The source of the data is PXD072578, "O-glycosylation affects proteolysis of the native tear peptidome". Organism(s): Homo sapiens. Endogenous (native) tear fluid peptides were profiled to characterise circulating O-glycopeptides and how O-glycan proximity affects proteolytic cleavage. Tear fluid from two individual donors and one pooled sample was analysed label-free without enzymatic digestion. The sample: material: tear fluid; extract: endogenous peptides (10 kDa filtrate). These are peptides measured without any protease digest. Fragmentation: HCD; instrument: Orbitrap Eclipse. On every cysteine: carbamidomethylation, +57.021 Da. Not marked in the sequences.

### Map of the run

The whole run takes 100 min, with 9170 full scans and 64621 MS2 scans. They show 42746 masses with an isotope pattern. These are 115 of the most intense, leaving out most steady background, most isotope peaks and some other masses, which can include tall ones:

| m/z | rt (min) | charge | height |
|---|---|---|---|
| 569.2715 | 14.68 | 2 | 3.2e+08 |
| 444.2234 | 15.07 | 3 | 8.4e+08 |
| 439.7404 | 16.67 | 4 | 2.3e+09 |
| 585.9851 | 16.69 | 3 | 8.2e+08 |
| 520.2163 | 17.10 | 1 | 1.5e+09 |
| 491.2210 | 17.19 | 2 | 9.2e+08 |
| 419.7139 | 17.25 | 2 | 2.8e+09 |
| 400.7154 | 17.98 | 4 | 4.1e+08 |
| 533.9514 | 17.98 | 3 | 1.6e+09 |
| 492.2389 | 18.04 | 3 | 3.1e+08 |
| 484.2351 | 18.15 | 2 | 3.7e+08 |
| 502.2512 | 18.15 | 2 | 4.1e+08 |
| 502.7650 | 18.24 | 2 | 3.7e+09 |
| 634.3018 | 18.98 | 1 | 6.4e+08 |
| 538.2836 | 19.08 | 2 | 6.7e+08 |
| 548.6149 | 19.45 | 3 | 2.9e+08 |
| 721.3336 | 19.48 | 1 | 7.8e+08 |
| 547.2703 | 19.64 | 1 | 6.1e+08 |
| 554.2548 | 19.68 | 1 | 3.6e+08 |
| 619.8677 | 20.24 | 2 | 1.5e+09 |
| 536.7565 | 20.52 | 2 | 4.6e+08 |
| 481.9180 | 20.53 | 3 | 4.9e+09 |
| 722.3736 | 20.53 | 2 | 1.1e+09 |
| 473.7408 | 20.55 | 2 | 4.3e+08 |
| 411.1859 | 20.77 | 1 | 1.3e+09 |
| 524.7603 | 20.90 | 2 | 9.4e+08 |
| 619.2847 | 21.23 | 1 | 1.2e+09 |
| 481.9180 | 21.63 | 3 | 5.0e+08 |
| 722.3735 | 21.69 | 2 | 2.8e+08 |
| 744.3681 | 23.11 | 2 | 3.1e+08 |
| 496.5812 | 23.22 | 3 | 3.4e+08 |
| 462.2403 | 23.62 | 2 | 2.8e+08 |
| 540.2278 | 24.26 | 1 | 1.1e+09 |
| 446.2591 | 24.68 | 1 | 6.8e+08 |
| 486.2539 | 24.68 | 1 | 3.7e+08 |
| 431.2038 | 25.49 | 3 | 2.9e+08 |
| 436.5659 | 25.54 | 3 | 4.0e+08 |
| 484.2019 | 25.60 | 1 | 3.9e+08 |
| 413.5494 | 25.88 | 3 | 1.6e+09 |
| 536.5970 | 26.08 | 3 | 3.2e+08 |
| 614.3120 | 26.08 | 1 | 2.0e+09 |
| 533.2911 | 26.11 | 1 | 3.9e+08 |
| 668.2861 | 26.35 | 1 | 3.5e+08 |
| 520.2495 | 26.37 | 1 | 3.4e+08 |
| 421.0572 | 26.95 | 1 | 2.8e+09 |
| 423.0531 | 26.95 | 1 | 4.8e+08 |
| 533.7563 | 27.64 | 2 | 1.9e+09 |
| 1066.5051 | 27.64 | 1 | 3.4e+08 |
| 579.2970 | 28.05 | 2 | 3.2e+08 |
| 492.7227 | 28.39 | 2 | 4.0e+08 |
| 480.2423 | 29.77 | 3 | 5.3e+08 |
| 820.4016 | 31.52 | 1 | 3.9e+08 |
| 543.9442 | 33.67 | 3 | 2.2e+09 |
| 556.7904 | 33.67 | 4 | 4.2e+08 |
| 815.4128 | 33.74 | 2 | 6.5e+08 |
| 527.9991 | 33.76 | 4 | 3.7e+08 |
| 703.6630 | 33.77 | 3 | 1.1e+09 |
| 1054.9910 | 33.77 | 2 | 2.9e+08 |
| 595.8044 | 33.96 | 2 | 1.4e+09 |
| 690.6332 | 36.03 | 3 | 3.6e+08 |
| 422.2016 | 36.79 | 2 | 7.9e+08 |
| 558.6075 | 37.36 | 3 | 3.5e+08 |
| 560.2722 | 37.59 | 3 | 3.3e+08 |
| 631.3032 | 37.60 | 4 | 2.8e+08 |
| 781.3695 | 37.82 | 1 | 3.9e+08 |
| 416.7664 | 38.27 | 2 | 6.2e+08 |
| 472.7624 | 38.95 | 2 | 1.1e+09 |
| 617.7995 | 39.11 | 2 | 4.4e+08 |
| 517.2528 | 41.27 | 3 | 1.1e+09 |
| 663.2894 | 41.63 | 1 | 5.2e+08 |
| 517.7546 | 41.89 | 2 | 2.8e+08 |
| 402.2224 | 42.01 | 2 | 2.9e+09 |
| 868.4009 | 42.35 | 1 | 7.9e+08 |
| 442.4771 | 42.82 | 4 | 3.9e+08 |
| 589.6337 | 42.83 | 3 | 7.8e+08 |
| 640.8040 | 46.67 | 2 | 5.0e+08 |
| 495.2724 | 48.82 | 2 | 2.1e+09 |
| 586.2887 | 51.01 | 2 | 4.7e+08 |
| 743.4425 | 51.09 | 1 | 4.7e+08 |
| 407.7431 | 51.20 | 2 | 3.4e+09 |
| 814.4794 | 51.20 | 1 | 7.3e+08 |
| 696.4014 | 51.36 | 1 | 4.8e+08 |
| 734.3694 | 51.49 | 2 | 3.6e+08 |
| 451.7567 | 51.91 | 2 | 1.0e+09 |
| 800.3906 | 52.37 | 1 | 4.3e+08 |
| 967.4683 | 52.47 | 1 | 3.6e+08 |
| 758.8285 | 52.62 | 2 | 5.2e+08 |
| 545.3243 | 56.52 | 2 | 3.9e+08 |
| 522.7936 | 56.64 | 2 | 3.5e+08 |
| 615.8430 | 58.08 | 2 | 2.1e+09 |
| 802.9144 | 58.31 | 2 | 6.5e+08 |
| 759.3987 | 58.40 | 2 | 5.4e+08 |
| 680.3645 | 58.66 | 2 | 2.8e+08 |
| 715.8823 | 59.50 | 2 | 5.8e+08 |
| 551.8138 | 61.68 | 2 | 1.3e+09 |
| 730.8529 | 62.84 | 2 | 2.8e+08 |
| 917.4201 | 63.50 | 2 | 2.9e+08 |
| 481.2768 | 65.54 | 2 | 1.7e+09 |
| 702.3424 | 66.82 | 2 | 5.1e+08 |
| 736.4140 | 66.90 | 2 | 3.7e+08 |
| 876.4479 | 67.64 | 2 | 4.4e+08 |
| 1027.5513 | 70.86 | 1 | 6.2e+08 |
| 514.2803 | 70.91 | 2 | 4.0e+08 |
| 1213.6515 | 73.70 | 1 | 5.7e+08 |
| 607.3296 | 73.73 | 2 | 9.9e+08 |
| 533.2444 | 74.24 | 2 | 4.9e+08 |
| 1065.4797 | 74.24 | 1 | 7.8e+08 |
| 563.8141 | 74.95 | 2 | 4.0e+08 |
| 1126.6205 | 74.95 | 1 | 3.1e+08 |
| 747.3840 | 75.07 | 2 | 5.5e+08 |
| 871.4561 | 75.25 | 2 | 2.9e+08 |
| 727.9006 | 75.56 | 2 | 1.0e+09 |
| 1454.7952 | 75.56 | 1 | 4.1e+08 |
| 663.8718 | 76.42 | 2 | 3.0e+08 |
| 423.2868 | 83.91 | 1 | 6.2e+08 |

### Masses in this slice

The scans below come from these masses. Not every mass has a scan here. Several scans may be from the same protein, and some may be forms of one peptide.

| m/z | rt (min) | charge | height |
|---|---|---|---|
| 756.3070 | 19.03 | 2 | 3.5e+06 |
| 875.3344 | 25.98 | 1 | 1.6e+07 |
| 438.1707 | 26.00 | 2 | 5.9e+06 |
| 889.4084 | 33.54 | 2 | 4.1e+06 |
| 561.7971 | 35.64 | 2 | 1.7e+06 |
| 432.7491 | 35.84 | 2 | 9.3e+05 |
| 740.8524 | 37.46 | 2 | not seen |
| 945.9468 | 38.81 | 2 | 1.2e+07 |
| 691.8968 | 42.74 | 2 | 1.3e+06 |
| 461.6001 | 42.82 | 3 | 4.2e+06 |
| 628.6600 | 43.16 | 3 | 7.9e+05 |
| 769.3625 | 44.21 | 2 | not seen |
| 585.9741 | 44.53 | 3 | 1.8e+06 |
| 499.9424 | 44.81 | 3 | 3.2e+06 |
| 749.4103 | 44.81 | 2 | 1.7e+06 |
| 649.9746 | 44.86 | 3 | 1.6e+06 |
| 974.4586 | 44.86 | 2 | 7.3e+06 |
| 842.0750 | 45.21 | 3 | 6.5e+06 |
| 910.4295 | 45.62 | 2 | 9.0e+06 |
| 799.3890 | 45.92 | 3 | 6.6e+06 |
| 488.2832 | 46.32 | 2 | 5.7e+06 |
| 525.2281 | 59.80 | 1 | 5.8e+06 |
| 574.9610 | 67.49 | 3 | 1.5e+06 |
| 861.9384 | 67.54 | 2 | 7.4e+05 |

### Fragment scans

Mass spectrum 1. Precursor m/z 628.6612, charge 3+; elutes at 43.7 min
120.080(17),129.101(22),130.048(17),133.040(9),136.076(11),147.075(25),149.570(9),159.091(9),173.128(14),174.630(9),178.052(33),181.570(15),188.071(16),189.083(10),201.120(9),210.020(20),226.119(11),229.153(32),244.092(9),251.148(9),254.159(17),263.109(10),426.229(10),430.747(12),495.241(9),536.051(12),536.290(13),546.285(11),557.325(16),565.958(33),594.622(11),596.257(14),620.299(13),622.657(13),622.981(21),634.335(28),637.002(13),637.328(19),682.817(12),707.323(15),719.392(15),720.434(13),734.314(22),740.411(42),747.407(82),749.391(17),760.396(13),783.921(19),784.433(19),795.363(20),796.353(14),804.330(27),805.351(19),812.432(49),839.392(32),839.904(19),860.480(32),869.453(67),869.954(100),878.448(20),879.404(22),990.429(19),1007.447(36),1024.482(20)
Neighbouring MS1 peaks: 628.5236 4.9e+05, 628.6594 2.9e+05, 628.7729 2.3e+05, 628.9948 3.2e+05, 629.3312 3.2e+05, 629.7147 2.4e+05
Call: RPPPEGLLPRPPGDSGNQ
Confidence: very strong
Other candidates: none in contention
Ions assigned: 869.954 -> b17^2+ isotope, 747.407 -> b7, 869.453 -> b17^2+, 812.432 -> b16^2+, 740.411 -> b14^2+, 1007.447 -> y10-17, 634.335 -> b6, 147.075 -> y1, 622.981 -> precursor-17^3+, 1024.482 -> y10, 783.921 -> b15^2+, 130.048 -> y1-17, 254.159 -> b2, 557.325 -> b10^2+, 622.657 -> precursor-18^3+, 430.747 -> b8^2+, 244.092 -> y2-17

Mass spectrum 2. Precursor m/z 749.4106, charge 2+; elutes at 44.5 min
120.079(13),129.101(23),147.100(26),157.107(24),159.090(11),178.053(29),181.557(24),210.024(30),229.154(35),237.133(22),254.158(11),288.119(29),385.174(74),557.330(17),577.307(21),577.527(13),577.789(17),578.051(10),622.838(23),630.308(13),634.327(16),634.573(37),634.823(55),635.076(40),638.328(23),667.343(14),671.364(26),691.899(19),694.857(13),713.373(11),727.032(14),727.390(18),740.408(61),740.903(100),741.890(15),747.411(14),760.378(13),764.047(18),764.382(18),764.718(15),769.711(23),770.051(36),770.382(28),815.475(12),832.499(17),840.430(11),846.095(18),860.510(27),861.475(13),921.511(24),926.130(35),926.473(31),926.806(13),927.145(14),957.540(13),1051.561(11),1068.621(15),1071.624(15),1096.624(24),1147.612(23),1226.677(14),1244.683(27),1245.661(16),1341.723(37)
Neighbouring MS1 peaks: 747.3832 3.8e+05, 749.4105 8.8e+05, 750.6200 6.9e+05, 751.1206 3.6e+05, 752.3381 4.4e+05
Compared with scan 1, this peptide measures about 386.16 Da lighter. Recurring here: scan 1's b2, b6, b7 and b10^2+. Moved by the same mass: that scan's y10 to 638.328 (y6 here).
Call: RPPPEGLLPRPPGD
Confidence: very strong
Other candidates: none in contention
Ions assigned: 740.903 -> precursor-17^2+, 385.174 -> y4, 740.408 -> precursor-18^2+, 1341.723 -> y13, 288.119 -> y3, 860.510 -> b8, 1244.683 -> y12, 671.364 -> y13^2+, 921.511 -> y9, 1096.624 -> b10-17, 622.838 -> y12^2+, 638.328 -> y6, 1147.612 -> y11, 237.133 -> b2-17, 577.307 -> b5, 832.499 -> a8, 557.330 -> b10^2+, 634.327 -> b6, 747.411 -> b7, 1226.677 -> y12-18, 957.540 -> b9, 254.158 -> b2

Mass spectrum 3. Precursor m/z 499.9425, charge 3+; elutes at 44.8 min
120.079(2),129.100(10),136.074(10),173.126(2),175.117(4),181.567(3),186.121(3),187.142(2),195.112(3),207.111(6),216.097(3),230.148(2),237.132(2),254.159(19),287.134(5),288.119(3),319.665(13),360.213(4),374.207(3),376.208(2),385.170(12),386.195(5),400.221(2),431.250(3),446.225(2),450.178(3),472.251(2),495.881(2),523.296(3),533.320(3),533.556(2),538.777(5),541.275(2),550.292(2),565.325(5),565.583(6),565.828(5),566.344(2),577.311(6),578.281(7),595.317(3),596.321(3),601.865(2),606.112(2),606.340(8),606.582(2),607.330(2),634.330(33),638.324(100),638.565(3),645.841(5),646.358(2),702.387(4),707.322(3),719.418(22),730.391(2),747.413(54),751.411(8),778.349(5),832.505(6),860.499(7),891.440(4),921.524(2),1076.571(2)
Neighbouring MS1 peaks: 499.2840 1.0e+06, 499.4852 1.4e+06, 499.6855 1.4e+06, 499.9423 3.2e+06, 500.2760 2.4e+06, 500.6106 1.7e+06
Same neutral mass as scan 2, in a different charge state and at about the same time. The peaks in common include scan 2's b5, b6, b7, b8, y3, y4, y6 and y9.
Call: RPPPEGLLPRPPGD
Confidence: very strong
Other candidates: none in contention
Ions assigned: 638.324 -> y6, 747.413 -> b7, 634.330 -> b6, 719.418 -> a7, 254.159 -> b2, 319.665 -> y6^2+, 385.170 -> y4, 751.411 -> y7, 860.499 -> b8, 577.311 -> b5, 832.505 -> a8, 374.207 -> b7^2+, 195.112 -> int(PP), 288.119 -> y3, 921.524 -> y9, 541.275 -> y5, 376.208 -> y7^2+, 730.391 -> b7-17, 237.132 -> b2-17

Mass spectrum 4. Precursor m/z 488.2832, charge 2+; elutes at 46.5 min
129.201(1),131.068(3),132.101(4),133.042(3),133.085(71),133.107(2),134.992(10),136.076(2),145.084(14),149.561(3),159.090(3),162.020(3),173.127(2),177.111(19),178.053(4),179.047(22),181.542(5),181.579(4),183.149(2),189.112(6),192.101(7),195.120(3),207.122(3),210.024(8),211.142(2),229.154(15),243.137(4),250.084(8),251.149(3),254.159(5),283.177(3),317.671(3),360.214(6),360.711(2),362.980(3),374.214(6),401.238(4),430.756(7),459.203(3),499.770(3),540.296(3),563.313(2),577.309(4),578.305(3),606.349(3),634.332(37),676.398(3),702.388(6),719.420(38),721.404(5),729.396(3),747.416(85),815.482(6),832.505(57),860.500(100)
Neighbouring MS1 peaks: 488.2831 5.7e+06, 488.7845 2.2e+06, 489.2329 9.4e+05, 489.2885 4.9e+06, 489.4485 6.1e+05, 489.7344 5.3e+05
Relative to scan 3, the neutral mass is about 522.25 Da lighter. Recurring here: that scan's b2, b5, b6, b7, b7^2+ and b8. Shifted by that mass: that scan's y7 to 229.154 (y2 here).
Call: RPPPEGLLP
Confidence: moderate
Other candidates: none in contention
Ions assigned: 860.500 -> b8, 747.416 -> b7, 832.505 -> a8, 719.420 -> a7, 634.332 -> b6, 229.154 -> y2, 430.756 -> b8^2+, 374.214 -> b7^2+, 254.159 -> b2, 577.309 -> b5, 317.671 -> b6^2+, 729.396 -> b7-18, 211.142 -> y2-18

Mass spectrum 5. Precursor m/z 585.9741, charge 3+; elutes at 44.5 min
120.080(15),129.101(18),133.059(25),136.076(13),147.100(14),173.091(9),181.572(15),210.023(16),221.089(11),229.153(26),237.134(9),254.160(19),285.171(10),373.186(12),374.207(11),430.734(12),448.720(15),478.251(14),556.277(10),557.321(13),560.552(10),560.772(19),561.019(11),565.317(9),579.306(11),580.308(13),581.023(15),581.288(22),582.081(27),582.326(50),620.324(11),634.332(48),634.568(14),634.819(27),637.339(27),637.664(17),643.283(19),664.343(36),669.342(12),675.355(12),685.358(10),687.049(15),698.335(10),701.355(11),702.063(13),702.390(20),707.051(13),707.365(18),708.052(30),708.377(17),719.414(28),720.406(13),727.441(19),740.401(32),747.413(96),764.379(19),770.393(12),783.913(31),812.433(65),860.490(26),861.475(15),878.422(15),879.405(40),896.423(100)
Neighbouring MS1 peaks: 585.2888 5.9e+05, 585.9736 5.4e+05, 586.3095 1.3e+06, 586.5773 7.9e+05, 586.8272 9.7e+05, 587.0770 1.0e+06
Against scan 1, the neutral mass is about 128.06 Da lighter. Shared peaks include that scan's b2, b6, b7, b10^2+, b14^2+, b15^2+ and b16^2+. Shifted by that mass: that scan's y10 to 896.423 (y9 here).
Call: RPPPEGLLPRPPGDSGN
Confidence: very strong
Other candidates: none in contention
Ions assigned: 896.423 -> y9, 747.413 -> b7, 812.433 -> b16^2+, 634.332 -> b6, 879.405 -> y9-17, 740.401 -> b14^2+, 783.913 -> b15^2+, 719.414 -> a7, 860.490 -> b8, 133.059 -> y1, 254.160 -> b2, 878.422 -> y9-18, 448.720 -> y9^2+, 580.308 -> precursor-17^3+, 557.321 -> b10^2+, 374.207 -> b7^2+, 237.134 -> b2-17

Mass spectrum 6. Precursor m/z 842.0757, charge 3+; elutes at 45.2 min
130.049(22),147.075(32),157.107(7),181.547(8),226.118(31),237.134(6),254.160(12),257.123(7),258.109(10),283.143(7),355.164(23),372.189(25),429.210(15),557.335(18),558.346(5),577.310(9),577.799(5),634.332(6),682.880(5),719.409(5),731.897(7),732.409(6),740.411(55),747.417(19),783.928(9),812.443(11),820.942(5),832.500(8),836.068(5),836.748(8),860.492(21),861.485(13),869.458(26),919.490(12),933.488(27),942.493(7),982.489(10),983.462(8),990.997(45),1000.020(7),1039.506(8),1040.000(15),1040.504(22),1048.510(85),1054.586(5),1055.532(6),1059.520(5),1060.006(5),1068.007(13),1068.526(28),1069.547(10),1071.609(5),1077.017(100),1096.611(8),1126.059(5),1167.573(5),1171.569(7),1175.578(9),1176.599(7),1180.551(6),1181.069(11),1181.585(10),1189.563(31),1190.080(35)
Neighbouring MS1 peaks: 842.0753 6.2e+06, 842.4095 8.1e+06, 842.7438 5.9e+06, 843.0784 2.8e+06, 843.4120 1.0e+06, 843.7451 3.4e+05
Compared with scan 1, the neutral mass is about 640.24 Da heavier. Shared peaks include that scan's b6, b7, b10^2+, b14^2+, b15^2+, b16^2+, b17^2+ and y1.
Call: RPPPEGLLPRPPGDSGNQDDGPQQ
Confidence: very strong
Other candidates: none in contention
Ions assigned: 1077.017 -> b21^2+, 1048.510 -> b20^2+, 740.411 -> b14^2+, 990.997 -> b19^2+, 147.075 -> y1, 1189.563 -> b23^2+, 226.118 -> int(PQ), 1068.526 -> b21-17^2+, 933.488 -> b18^2+, 869.458 -> b17^2+, 372.189 -> y3, 355.164 -> y3-17, 130.049 -> y1-17, 1040.504 -> b20-17^2+ isotope, 860.492 -> b8, 747.417 -> b7, 557.335 -> b10^2+, 1040.000 -> b20-17^2+, 429.210 -> y4, 1068.007 -> b21-18^2+, 254.160 -> b2, 1181.069 -> b23-17^2+, 812.443 -> b16^2+, 982.489 -> b19-17^2+, 258.109 -> y2-17, 1175.578 -> y23-18^2+, 577.310 -> b5, 783.928 -> b15^2+, 832.500 -> a8, 1039.506 -> b20-18^2+, 1096.611 -> b10-17, 257.123 -> y2-18, 283.143 -> int(GPQ), 731.897 -> b14-17^2+, 1180.551 -> b23-18^2+, 237.134 -> b2-17, 634.332 -> b6, 682.880 -> b13^2+, 836.068 -> precursor-18^3+

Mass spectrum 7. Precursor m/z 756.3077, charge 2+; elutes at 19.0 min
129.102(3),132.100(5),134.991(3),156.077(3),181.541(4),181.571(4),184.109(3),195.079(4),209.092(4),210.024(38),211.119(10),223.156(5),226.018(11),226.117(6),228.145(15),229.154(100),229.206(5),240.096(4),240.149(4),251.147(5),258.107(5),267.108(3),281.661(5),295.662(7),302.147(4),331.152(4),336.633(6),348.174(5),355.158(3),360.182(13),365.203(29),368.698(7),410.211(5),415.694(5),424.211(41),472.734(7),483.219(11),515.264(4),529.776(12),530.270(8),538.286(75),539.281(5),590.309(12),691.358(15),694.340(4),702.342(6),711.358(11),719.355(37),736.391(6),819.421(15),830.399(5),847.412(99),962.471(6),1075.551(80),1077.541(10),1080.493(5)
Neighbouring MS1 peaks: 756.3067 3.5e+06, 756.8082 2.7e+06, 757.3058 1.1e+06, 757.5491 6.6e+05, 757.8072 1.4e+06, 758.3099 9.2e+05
Call: unidentified

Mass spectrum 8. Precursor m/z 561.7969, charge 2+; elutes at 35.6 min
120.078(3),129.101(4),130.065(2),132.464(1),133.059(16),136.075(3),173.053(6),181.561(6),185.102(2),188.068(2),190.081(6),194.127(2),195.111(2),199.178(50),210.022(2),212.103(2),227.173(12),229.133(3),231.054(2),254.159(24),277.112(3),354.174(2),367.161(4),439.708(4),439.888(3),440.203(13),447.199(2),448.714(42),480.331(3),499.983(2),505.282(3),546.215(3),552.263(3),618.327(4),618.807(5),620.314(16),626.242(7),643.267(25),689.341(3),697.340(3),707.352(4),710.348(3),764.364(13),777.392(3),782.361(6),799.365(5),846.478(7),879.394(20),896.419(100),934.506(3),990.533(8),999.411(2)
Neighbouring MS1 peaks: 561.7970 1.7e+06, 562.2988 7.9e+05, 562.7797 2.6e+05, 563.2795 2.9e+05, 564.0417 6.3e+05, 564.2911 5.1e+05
Against scan 5, this peptide measures about 633.32 Da lighter. Shared peaks include that scan's y1, y9 and y9^2+. Shifted by that mass: that scan's b8 to 227.173 (b2 here).
Call: LLPRPPGDSGN
Confidence: very strong
Other candidates: none in contention
Ions assigned: 896.419 -> y9, 199.178 -> a2, 448.714 -> y9^2+, 643.267 -> y7, 254.159 -> int(PR), 879.394 -> y9-17, 620.314 -> int(PRPPGD), 133.059 -> y1, 440.203 -> y9-17^2+, 227.173 -> b2, 990.533 -> b10, 626.242 -> y7-17, 846.478 -> b8, 190.081 -> y2, 173.053 -> y2-17, 799.365 -> y8, 439.708 -> y9-18^2+, 367.161 -> int(PPGD), 480.331 -> b4, 505.282 -> int(PRPPG), 277.112 -> y3, 546.215 -> y6, 195.111 -> int(PP)

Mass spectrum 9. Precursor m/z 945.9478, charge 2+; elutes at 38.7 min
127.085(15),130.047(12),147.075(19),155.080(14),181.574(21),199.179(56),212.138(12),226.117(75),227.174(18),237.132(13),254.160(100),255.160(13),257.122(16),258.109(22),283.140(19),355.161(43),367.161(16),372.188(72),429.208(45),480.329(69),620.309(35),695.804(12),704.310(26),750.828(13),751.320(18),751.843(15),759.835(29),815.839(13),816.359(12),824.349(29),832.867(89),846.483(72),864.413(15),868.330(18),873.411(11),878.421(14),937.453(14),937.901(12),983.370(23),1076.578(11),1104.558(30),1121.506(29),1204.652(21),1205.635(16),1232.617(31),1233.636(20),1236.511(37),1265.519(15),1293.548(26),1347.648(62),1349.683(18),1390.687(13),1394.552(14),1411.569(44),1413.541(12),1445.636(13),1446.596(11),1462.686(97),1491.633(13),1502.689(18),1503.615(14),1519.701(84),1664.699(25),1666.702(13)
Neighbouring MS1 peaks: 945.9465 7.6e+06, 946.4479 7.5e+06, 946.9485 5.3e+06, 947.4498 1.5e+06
Relative to scan 6, the neutral mass is about 633.32 Da lighter. The peaks in common include that scan's y1, y3 and y4. Moved by the same mass: that scan's b8 to 227.174 (b2 here).
Call: LLPRPPGDSGNQDDGPQQ
Confidence: very strong
Other candidates: none in contention
Ions assigned: 254.160 -> int(PR), 1462.686 -> b14, 832.867 -> y16^2+, 1519.701 -> b15, 226.117 -> int(PQ), 372.188 -> y3, 846.483 -> b8, 480.329 -> b4, 1347.648 -> b13, 199.179 -> a2, 429.208 -> y4, 1411.569 -> y14, 355.161 -> y3-17, 620.309 -> int(PRPPGD), 1232.617 -> b12, 1104.558 -> b11, 824.349 -> y16-17^2+, 1664.699 -> y16, 258.109 -> y2-17, 147.075 -> y1, 283.140 -> int(GPQ), 227.174 -> b2, 1502.689 -> b15-17, 257.122 -> y2-18, 367.161 -> int(PPGD), 751.843 -> b15-17^2+, 864.413 -> b17-17^2+, 127.085 -> int(PG-28), 155.080 -> int(PG), 1394.552 -> y14-17, 937.453 -> precursor-17^2+, 1445.636 -> b14-17, 130.047 -> y1-17, 1076.578 -> a11

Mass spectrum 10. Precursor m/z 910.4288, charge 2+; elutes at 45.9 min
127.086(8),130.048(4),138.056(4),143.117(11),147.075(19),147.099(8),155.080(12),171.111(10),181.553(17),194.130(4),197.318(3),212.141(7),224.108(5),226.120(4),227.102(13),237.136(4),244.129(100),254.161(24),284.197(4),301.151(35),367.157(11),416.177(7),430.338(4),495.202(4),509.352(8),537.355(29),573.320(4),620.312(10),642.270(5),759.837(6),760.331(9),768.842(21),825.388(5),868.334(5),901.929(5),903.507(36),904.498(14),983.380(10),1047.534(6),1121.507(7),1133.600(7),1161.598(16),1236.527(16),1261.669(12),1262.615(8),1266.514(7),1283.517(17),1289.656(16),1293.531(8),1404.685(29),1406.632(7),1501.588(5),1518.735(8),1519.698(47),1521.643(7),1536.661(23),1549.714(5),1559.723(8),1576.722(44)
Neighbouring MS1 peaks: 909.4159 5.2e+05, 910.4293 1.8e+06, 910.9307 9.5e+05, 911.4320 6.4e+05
Call: GLLPRPPGDSGNQDDGPQ
Confidence: very strong
Other candidates: none in contention
Ions assigned: 244.129 -> y2, 1519.698 -> b15, 1576.722 -> b16, 903.507 -> b9, 301.151 -> y3, 1404.685 -> b14, 537.355 -> b5, 254.161 -> int(PR), 1536.661 -> y15, 768.842 -> y15^2+, 147.075 -> y1, 1283.517 -> y13, 1289.656 -> b13, 1161.598 -> b12, 227.102 -> y2-17, 1261.669 -> a13, 155.080 -> int(PG), 143.117 -> a2, 620.312 -> int(PRPPGD), 171.111 -> b2, 760.331 -> y15-17^2+, 509.352 -> a5, 127.086 -> int(PG-28), 1559.723 -> b16-17, 416.177 -> y4, 1133.600 -> a12, 759.837 -> y15-18^2+, 901.929 -> precursor-17^2+, 825.388 -> y16^2+, 130.048 -> y1-17, 284.197 -> b3, 226.120 -> y2-18

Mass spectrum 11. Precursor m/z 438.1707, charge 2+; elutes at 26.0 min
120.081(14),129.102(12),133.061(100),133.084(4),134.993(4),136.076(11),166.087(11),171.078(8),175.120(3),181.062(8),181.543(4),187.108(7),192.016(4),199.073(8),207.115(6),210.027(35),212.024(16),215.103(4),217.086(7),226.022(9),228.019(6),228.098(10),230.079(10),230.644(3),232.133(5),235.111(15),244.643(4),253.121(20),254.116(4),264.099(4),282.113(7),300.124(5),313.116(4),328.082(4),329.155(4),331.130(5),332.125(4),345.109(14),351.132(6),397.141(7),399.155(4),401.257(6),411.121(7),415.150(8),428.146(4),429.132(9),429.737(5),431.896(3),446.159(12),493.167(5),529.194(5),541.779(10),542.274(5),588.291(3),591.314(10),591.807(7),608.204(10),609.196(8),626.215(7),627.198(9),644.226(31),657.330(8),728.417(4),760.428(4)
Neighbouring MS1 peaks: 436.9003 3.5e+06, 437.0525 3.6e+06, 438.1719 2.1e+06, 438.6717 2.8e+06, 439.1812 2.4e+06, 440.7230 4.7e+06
Call: (pyro)-QSTDNDVN
Confidence: strong
Other candidates: none in contention
Ions assigned: 133.061 -> y1, 644.226 -> b6, 345.109 -> int(DND), 446.159 -> int(TDND), 627.198 -> b6-17, 415.150 -> b4, 199.073 -> b2, 171.078 -> a2, 181.062 -> b2-18, 282.113 -> b3-18, 626.215 -> b6-18, 397.141 -> b4-18, 331.130 -> int(TDN), 300.124 -> b3, 529.194 -> b5, 232.133 -> y2, 215.103 -> y2-17, 313.116 -> int(TDN-18)

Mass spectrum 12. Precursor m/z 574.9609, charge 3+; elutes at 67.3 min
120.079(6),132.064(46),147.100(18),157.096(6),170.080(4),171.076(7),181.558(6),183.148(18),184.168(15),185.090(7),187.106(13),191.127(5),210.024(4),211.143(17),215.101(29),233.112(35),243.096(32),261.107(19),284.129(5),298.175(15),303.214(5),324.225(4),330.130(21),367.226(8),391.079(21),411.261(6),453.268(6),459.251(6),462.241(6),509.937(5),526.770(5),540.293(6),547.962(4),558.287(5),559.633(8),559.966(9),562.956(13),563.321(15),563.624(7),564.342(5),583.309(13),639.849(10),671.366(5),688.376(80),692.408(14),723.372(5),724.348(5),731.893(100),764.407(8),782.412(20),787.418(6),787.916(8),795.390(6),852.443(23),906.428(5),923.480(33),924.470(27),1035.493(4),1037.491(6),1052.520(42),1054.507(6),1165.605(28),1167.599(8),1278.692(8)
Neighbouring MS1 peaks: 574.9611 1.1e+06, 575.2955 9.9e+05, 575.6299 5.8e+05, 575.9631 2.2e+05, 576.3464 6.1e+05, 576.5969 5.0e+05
Call: RDSKAYSMILLPAEE
Confidence: strong
Other candidates: none in contention
Ions assigned: 688.376 -> b12^2+, 1052.520 -> b9, 1165.605 -> b10, 330.130 -> y3-18, 583.309 -> b10^2+, 639.849 -> b11^2+, 1278.692 -> b11, 540.293 -> b5-18, 526.770 -> b9^2+, 671.366 -> y6, 558.287 -> y5, 1035.493 -> b9-17

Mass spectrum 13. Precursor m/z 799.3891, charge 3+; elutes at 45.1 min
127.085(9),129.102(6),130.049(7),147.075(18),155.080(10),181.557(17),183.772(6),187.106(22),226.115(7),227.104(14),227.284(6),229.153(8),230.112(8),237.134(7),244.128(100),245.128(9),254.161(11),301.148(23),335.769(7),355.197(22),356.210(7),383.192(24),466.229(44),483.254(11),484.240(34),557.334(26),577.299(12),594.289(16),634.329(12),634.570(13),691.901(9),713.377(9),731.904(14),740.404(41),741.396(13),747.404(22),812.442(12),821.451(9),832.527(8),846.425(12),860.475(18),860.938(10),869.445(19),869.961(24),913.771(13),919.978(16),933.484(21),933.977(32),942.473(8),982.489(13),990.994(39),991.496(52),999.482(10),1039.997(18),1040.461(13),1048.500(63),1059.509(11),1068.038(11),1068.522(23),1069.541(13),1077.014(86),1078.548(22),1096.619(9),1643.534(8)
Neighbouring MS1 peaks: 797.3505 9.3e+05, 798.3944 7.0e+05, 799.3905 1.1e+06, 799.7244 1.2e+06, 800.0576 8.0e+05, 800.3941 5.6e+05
Relative to scan 6, this peptide measures about 128.06 Da lighter. Recurring here: scan 6's b14^2+, b16^2+, b17^2+, b18^2+, b19^2+, b20^2+, b21^2+ and y1. Moved by the same mass: that scan's y3 to 244.128 (y2 here), y4 to 301.148 (y3 here).
Call: RPPPEGLLPRPPGDSGNQDDGPQ
Confidence: very strong
Other candidates: none in contention
Ions assigned: 244.128 -> y2, 1077.014 -> b21^2+, 1048.500 -> b20^2+, 991.496 -> b19^2+ isotope, 740.404 -> b14^2+, 990.994 -> b19^2+, 933.977 -> b18^2+ isotope, 557.334 -> b10^2+, 301.148 -> y3, 1068.522 -> b21-17^2+, 747.404 -> b7, 933.484 -> b18^2+, 869.445 -> b17^2+, 147.075 -> y1, 1039.997 -> b20-17^2+, 731.904 -> b14-17^2+, 227.104 -> y2-17, 982.489 -> b19-17^2+, 634.329 -> b6, 577.299 -> b5, 812.442 -> b16^2+, 1068.038 -> b21-18^2+, 254.161 -> b2, 155.080 -> int(PG), 860.938 -> b17-17^2+, 1096.619 -> b10-17, 127.085 -> int(PG-28), 130.049 -> y1-17, 237.134 -> b2-17

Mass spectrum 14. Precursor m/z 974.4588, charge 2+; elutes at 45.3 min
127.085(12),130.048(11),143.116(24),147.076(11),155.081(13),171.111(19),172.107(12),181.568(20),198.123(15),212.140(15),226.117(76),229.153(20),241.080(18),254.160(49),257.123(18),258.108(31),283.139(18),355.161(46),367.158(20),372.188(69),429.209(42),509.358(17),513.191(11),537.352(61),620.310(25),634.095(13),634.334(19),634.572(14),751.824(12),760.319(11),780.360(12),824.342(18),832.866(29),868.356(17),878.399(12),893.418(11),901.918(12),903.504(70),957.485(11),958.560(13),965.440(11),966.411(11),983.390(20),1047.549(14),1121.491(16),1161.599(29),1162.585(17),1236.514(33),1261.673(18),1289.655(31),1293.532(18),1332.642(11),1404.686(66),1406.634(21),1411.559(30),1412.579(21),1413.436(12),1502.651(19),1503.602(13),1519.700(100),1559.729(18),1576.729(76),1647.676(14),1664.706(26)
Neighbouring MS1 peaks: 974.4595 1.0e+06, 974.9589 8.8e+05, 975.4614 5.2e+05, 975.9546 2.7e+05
Against scan 9, this peptide measures about 57.02 Da heavier. The peaks in common include that scan's y1, y3, y4, y14, y16 and y16^2+. Shifted by that mass: that scan's b4 to 537.352 (b5 here), b8 to 903.504 (b9 here), b11 to 1161.599 (b12 here), b12 to 1289.655 (b13 here), b13 to 1404.686 (b14 here).
Call: GLLPRPPGDSGNQDDGPQQ
Confidence: very strong
Other candidates: none in contention
Ions assigned: 1519.700 -> b15, 1576.729 -> b16, 226.117 -> int(PQ), 903.504 -> b9, 372.188 -> y3, 1404.686 -> b14, 537.352 -> b5, 254.160 -> int(PR), 355.161 -> y3-17, 429.209 -> y4, 1289.655 -> b13, 258.108 -> y2-17, 1411.559 -> y14, 1161.599 -> b12, 832.866 -> y16^2+, 1664.706 -> y16, 620.310 -> int(PRPPGD), 143.116 -> a2, 367.158 -> int(PPGD), 171.111 -> b2, 283.139 -> int(GPQ), 1559.729 -> b16-17, 257.123 -> y2-18, 824.342 -> y16-17^2+, 509.358 -> a5, 198.123 -> int(PQ-28), 1047.549 -> b11, 1647.676 -> y16-17, 155.081 -> int(PG), 780.360 -> b16-17^2+, 127.085 -> int(PG-28), 965.440 -> precursor-18^2+, 130.048 -> y1-17, 147.076 -> y1

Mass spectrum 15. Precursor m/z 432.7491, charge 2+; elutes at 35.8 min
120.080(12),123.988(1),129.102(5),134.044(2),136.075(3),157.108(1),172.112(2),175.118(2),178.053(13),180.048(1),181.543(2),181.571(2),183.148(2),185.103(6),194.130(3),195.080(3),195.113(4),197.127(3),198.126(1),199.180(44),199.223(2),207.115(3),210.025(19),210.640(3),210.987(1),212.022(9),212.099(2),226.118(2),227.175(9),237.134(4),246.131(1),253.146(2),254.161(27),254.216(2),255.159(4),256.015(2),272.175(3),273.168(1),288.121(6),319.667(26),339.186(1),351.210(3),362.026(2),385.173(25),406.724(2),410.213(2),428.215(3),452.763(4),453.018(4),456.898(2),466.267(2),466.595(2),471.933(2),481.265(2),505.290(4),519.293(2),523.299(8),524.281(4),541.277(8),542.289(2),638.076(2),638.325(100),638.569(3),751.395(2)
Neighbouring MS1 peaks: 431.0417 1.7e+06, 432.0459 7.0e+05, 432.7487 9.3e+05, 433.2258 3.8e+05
Relative to scan 8, the neutral mass is about 258.10 Da lighter. The peaks in common include that scan's b2. Shifted by that mass, divided by the ion's charge: that scan's y6 to 288.121 (y3 here), y7 to 385.173 (y4 here), y8 to 541.277 (y5 here), y9 to 638.325 (y6 here), y9^2+ to 319.667 (y6^2+ here).
Call: LLPRPPGD
Confidence: very strong
Other candidates: none in contention
Ions assigned: 638.325 -> y6, 199.180 -> a2, 254.161 -> int(PR), 319.667 -> y6^2+, 385.173 -> y4, 227.175 -> b2, 541.277 -> y5, 288.121 -> y3, 505.290 -> int(PRPPG), 195.113 -> int(PP), 134.044 -> y1, 751.395 -> y7

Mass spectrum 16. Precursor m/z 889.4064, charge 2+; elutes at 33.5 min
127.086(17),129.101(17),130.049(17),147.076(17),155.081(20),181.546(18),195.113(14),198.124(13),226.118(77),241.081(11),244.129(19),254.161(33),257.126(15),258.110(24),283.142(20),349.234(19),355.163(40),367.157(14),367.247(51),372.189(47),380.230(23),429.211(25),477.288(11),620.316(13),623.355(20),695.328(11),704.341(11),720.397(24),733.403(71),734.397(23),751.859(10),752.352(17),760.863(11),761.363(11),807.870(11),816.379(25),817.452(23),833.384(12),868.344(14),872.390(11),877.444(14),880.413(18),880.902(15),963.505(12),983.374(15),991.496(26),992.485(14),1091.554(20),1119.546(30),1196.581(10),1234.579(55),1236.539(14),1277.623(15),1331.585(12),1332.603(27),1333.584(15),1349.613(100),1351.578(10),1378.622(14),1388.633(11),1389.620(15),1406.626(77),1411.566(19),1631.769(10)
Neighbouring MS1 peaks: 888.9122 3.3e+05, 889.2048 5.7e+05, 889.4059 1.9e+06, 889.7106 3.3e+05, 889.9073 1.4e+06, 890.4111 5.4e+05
Against scan 9, this peptide measures about 113.08 Da lighter. The peaks in common include scan 9's y1, y3, y4 and y14. Moved by the same mass: that scan's b4 to 367.247 (b3 here), b8 to 733.403 (b7 here), b11 to 991.496 (b10 here), b12 to 1119.546 (b11 here), b13 to 1234.579 (b12 here).
Call: LPRPPGDSGNQDDGPQQ
Confidence: very strong
Other candidates: none in contention
Ions assigned: 1349.613 -> b13, 1406.626 -> b14, 226.118 -> int(PQ), 733.403 -> b7, 1234.579 -> b12, 367.247 -> b3, 372.189 -> y3, 355.163 -> y3-17, 254.161 -> int(PR), 1119.546 -> b11, 1332.603 -> b13-17, 991.496 -> b10, 429.211 -> y4, 816.379 -> b16^2+, 258.110 -> y2-17, 155.081 -> int(PG), 283.142 -> int(GPQ), 1411.566 -> y14, 349.234 -> b3-18, 880.413 -> precursor-18^2+, 147.076 -> y1, 752.352 -> b15^2+, 130.049 -> y1-17, 127.086 -> int(PG-28), 1389.620 -> b14-17, 257.126 -> y2-18, 880.902 -> precursor-17^2+, 877.444 -> b9, 195.113 -> int(PP), 620.316 -> int(PRPPGD), 198.124 -> int(PQ-28), 963.505 -> a10, 1331.585 -> b13-18, 1388.633 -> b14-18, 807.870 -> b16-17^2+, 1631.769 -> b16

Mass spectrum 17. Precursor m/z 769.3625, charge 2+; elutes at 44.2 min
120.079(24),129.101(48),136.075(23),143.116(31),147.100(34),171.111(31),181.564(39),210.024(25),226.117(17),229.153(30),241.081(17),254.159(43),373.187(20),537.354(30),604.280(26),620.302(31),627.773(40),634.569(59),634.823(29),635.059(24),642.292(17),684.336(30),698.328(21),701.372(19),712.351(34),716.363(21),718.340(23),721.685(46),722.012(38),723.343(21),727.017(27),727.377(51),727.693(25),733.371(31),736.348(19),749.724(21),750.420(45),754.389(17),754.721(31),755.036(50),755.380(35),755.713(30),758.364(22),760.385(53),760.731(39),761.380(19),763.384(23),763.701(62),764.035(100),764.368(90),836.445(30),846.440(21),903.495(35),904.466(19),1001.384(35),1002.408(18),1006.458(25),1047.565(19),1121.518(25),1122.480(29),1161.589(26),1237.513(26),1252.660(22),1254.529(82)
Relative to scan 10, the neutral mass is about 282.13 Da lighter. Shared peaks include scan 10's b2, b5, b9 and b12. Shifted by that mass, divided by the ion's charge: scan 10's y13 to 1001.384 (y10 here), y15 to 1254.529 (y12 here), y15^2+ to 627.773 (y12^2+ here).
Call: GLLPRPPGDSGNQDD
Confidence: strong
Other candidates: none in contention
Ions assigned: 1254.529 -> y12, 627.773 -> y12^2+, 1001.384 -> y10, 903.495 -> b9, 143.116 -> a2, 171.111 -> b2, 537.354 -> b5, 1237.513 -> y12-17, 1161.589 -> b12, 1047.565 -> b11

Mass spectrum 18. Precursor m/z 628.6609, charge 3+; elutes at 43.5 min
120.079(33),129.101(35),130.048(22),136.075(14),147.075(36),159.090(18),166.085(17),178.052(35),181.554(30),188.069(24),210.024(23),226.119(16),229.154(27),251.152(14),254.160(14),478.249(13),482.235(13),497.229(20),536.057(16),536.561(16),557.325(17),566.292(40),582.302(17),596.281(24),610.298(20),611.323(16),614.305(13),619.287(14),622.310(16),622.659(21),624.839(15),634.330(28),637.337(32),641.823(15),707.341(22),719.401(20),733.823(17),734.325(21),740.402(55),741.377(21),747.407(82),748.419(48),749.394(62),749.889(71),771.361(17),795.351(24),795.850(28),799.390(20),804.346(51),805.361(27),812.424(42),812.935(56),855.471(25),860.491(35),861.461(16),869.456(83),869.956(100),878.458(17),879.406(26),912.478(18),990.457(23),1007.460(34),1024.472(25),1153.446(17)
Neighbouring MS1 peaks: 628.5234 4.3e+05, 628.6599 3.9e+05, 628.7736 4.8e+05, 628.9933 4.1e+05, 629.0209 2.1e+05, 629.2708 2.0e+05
The same precursor as scan 1 and at about the same time. Shared peaks include that scan's b6, b7, b10^2+, b14^2+, b16^2+, b17^2+, y1 and y10.
Call: RPPPEGLLPRPPGDSGNQ
Confidence: strong
Other candidates: none in contention
Ions assigned: 869.956 -> b17^2+ isotope, 869.456 -> b17^2+, 747.407 -> b7, 740.402 -> b14^2+, 812.424 -> b16^2+, 147.075 -> y1, 860.491 -> b8, 1007.460 -> y10-17, 634.330 -> b6, 1024.472 -> y10, 130.048 -> y1-17, 622.659 -> precursor-18^3+, 557.325 -> b10^2+, 254.160 -> b2

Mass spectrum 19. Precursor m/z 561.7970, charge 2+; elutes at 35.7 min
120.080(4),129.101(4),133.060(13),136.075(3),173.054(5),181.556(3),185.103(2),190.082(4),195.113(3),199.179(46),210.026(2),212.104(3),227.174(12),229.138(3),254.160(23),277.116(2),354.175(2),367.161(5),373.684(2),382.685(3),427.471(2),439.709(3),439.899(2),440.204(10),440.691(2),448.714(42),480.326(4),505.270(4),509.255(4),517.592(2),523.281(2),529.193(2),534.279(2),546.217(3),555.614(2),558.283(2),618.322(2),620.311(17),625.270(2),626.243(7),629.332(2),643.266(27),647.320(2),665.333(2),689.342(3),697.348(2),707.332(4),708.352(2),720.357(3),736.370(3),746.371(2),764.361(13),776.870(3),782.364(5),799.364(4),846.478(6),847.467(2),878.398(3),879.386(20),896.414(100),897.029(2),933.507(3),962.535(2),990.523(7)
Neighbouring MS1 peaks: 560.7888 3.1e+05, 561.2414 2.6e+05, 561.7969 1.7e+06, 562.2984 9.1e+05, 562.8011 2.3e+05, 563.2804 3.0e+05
Same precursor as scan 8 and at about the same time. Recurring here: scan 8's y1, y2, y3, y6, y7, y8, y9 and y9^2+.
Call: LLPRPPGDSGN
Confidence: very strong
Other candidates: none in contention
Ions assigned: 896.414 -> y9, 199.179 -> a2, 448.714 -> y9^2+, 643.266 -> y7, 254.160 -> int(PR), 879.386 -> y9-17, 620.311 -> int(PRPPGD), 133.060 -> y1, 227.174 -> b2, 440.204 -> y9-17^2+, 626.243 -> y7-17, 990.523 -> b10, 846.478 -> b8, 173.054 -> y2-17, 367.161 -> int(PPGD), 190.082 -> y2, 799.364 -> y8, 480.326 -> b4, 878.398 -> y9-18, 933.507 -> b9, 546.217 -> y6, 195.113 -> int(PP), 439.709 -> y9-18^2+, 962.535 -> a10, 277.116 -> y3, 529.193 -> y6-17

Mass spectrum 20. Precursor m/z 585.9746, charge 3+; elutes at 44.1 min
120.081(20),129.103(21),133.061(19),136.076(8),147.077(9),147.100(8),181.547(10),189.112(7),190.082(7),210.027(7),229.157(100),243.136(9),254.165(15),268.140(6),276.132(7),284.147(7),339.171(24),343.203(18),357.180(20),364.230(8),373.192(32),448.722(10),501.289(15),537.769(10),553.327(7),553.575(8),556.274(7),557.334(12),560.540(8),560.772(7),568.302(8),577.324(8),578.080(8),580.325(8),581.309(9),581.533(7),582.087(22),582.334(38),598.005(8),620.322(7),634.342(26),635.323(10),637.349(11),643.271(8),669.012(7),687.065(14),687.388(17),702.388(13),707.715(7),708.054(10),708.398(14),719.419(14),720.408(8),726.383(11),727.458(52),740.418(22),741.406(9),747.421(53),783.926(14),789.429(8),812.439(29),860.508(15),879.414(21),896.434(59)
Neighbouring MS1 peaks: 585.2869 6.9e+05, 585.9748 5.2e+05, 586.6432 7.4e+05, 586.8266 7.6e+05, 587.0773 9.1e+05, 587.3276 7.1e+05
Same precursor as scan 5 and at about the same time. The peaks in common include scan 5's b8, b10^2+, b14^2+, b15^2+, b16^2+, y1, y9 and y9^2+.
Call: RPPPEGLLPRPPGDSGN
Confidence: very strong
Other candidates: none in contention
Ions assigned: 896.434 -> y9, 747.421 -> b7, 812.439 -> b16^2+, 634.342 -> b6, 740.418 -> b14^2+, 879.414 -> y9-17, 133.061 -> y1, 254.165 -> b2, 860.508 -> b8, 783.926 -> b15^2+, 557.334 -> b10^2+, 448.722 -> y9^2+, 581.309 -> y12-18^2+, 577.324 -> b5, 643.271 -> y7, 620.322 -> int(PRPPGD), 190.082 -> y2

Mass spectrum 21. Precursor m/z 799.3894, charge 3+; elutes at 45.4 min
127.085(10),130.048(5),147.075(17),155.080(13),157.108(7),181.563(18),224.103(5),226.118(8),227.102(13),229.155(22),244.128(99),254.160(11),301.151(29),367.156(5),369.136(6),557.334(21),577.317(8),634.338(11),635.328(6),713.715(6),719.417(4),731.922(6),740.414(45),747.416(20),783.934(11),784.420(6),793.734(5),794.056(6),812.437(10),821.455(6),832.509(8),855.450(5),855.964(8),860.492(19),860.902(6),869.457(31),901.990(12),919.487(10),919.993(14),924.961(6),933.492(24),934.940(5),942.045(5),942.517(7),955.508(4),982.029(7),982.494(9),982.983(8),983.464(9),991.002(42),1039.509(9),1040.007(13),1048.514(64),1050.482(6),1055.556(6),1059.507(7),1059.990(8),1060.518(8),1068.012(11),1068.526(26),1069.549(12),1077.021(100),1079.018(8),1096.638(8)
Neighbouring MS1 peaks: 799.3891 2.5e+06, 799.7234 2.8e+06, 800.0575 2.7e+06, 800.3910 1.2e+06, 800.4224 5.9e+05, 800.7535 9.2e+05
Same precursor as scan 13 and at about the same time. The peaks in common include scan 13's b17^2+, b18^2+, b19^2+, b20^2+, b21^2+, y1, y2 and y3.
Call: RPPPEGLLPRPPGDSGNQDDGPQ
Confidence: very strong
Other candidates: none in contention
Ions assigned: 1077.021 -> b21^2+, 244.128 -> y2, 1048.514 -> b20^2+, 740.414 -> b14^2+, 991.002 -> b19^2+, 869.457 -> b17^2+, 301.151 -> y3, 1068.526 -> b21-17^2+, 933.492 -> b18^2+, 557.334 -> b10^2+, 747.416 -> b7, 860.492 -> b8, 147.075 -> y1, 1040.007 -> b20-17^2+, 227.102 -> y2-17, 254.160 -> b2, 1068.012 -> b21-18^2+, 634.338 -> b6, 783.934 -> b15^2+, 812.437 -> b16^2+, 982.494 -> b19-17^2+, 1039.509 -> b20-18^2+, 577.317 -> b5, 832.509 -> a8, 1096.638 -> b10-17, 226.118 -> y2-18, 924.961 -> b18-17^2+, 130.048 -> y1-17, 719.417 -> a7

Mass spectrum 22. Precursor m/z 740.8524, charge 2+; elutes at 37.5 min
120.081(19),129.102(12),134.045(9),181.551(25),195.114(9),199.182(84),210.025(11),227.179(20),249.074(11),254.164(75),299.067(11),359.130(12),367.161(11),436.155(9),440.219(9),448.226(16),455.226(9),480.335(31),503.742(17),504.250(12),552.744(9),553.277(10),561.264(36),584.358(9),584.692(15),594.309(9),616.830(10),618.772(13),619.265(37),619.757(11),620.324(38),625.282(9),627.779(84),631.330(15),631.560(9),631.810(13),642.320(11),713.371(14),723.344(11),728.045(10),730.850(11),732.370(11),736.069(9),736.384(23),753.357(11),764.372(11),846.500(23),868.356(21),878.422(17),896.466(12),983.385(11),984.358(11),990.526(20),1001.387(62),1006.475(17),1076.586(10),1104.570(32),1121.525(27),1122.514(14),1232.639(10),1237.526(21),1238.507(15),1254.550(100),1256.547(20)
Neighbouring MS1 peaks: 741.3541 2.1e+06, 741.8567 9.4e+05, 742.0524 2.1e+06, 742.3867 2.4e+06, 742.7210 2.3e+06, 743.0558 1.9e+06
Relative to scan 17, this peptide measures about 57.02 Da lighter. The peaks in common include that scan's y10, y12 and y12^2+. Shifted by that mass: scan 17's b5 to 480.335 (b4 here), b11 to 990.526 (b10 here), b12 to 1104.570 (b11 here).
Call: LLPRPPGDSGNQDD
Confidence: very strong
Other candidates: none in contention
Ions assigned: 1254.550 -> y12, 627.779 -> y12^2+, 199.182 -> a2, 254.164 -> int(PR), 1001.387 -> y10, 620.324 -> int(PRPPGD), 619.265 -> y12-17^2+, 1104.570 -> b11, 480.335 -> b4, 846.500 -> b8, 1237.526 -> y12-17, 990.526 -> b10, 227.179 -> b2, 618.772 -> y12-18^2+, 359.130 -> y3-18, 983.385 -> y10-18, 984.358 -> y10-17, 249.074 -> y2, 616.830 -> b12^2+, 1232.639 -> b12, 195.114 -> int(PP), 134.045 -> y1

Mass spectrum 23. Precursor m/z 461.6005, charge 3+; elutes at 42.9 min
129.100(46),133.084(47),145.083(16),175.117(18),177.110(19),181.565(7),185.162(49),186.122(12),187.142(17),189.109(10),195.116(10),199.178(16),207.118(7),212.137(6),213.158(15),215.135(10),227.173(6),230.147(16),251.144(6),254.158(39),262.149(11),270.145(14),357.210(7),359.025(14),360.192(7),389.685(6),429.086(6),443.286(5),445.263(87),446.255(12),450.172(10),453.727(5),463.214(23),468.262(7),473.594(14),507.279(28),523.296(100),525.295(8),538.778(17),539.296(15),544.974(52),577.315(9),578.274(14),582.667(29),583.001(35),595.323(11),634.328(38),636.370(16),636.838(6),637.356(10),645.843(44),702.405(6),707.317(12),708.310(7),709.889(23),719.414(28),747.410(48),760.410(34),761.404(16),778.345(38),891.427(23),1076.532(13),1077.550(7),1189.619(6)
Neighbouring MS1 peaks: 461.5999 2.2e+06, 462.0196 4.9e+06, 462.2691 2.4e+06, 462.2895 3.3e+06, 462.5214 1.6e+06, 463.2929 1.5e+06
Compared with scan 3, this peptide measures about 115.03 Da lighter. The peaks in common include that scan's b2, b5, b6 and b7. Moved by the same mass, divided by the ion's charge: that scan's y4 to 270.145 (y3 here), y6 to 523.296 (y5 here), y6^2+ to 262.149 (y5^2+ here), y7 to 636.370 (y6 here).
Call: RPPPEGLLPRPPG
Confidence: very strong
Other candidates: none in contention
Ions assigned: 523.296 -> y5, 747.410 -> b7, 254.158 -> b2, 634.328 -> b6, 719.414 -> a7, 636.370 -> y6, 270.145 -> y3, 262.149 -> y5^2+, 577.315 -> b5, 468.262 -> y9^2+

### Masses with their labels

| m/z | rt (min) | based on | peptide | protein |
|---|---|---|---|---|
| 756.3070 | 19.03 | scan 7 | unassigned | - |
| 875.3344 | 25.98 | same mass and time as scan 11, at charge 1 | (pyro)-QSTDNDVN | PRR4 |
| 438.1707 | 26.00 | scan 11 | (pyro)-QSTDNDVN | PRR4 |
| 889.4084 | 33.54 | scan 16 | LPRPPGDSGNQDDGPQQ | PRR4 |
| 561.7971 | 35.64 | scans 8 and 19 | LLPRPPGDSGN | PRR4 |
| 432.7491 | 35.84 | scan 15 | LLPRPPGD | PRR4 |
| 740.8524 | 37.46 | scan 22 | LLPRPPGDSGNQDD | PRR4 |
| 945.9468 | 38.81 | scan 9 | LLPRPPGDSGNQDDGPQQ | PRR4 |
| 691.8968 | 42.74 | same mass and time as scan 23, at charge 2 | RPPPEGLLPRPPG | PRR4 |
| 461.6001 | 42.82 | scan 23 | RPPPEGLLPRPPG | PRR4 |
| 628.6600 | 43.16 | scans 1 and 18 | RPPPEGLLPRPPGDSGNQ | PRR4 |
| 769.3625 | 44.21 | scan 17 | GLLPRPPGDSGNQDD | PRR4 |
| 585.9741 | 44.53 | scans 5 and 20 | RPPPEGLLPRPPGDSGN | PRR4 |
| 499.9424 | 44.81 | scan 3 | RPPPEGLLPRPPGD | PRR4 |
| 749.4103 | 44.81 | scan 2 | RPPPEGLLPRPPGD | PRR4 |
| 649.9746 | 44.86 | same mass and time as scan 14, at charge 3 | GLLPRPPGDSGNQDDGPQQ | PRR4 |
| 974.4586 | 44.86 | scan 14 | GLLPRPPGDSGNQDDGPQQ | PRR4 |
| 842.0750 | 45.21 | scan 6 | RPPPEGLLPRPPGDSGNQDDGPQQ | PRR4 |
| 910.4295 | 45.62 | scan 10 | GLLPRPPGDSGNQDDGPQ | PRR4 |
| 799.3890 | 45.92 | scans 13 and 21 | RPPPEGLLPRPPGDSGNQDDGPQ | PRR4 |
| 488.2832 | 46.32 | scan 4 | RPPPEGLLP (uncertain) | PRR4, if the peptide is right |
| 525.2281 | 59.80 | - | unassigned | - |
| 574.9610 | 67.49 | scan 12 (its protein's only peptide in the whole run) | RDSKAYSMILLPAEE | CARMIL2 (rests on one peptide) |
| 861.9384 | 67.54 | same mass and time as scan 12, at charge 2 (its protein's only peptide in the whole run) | RDSKAYSMILLPAEE | CARMIL2 (rests on one peptide) |

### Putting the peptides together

- Scans 1, 2, 3, 5, 6, 8, 9, 10, 11, 13, 14, 15, 16, 17, 18, 19, 20, 21, 22 and 23: 15 peptides of Proline-rich protein 4 (PRR4, Q16378). These scans cover residues 17-24 and 48-71 of its 134 residues. Scan 4 may belong here too.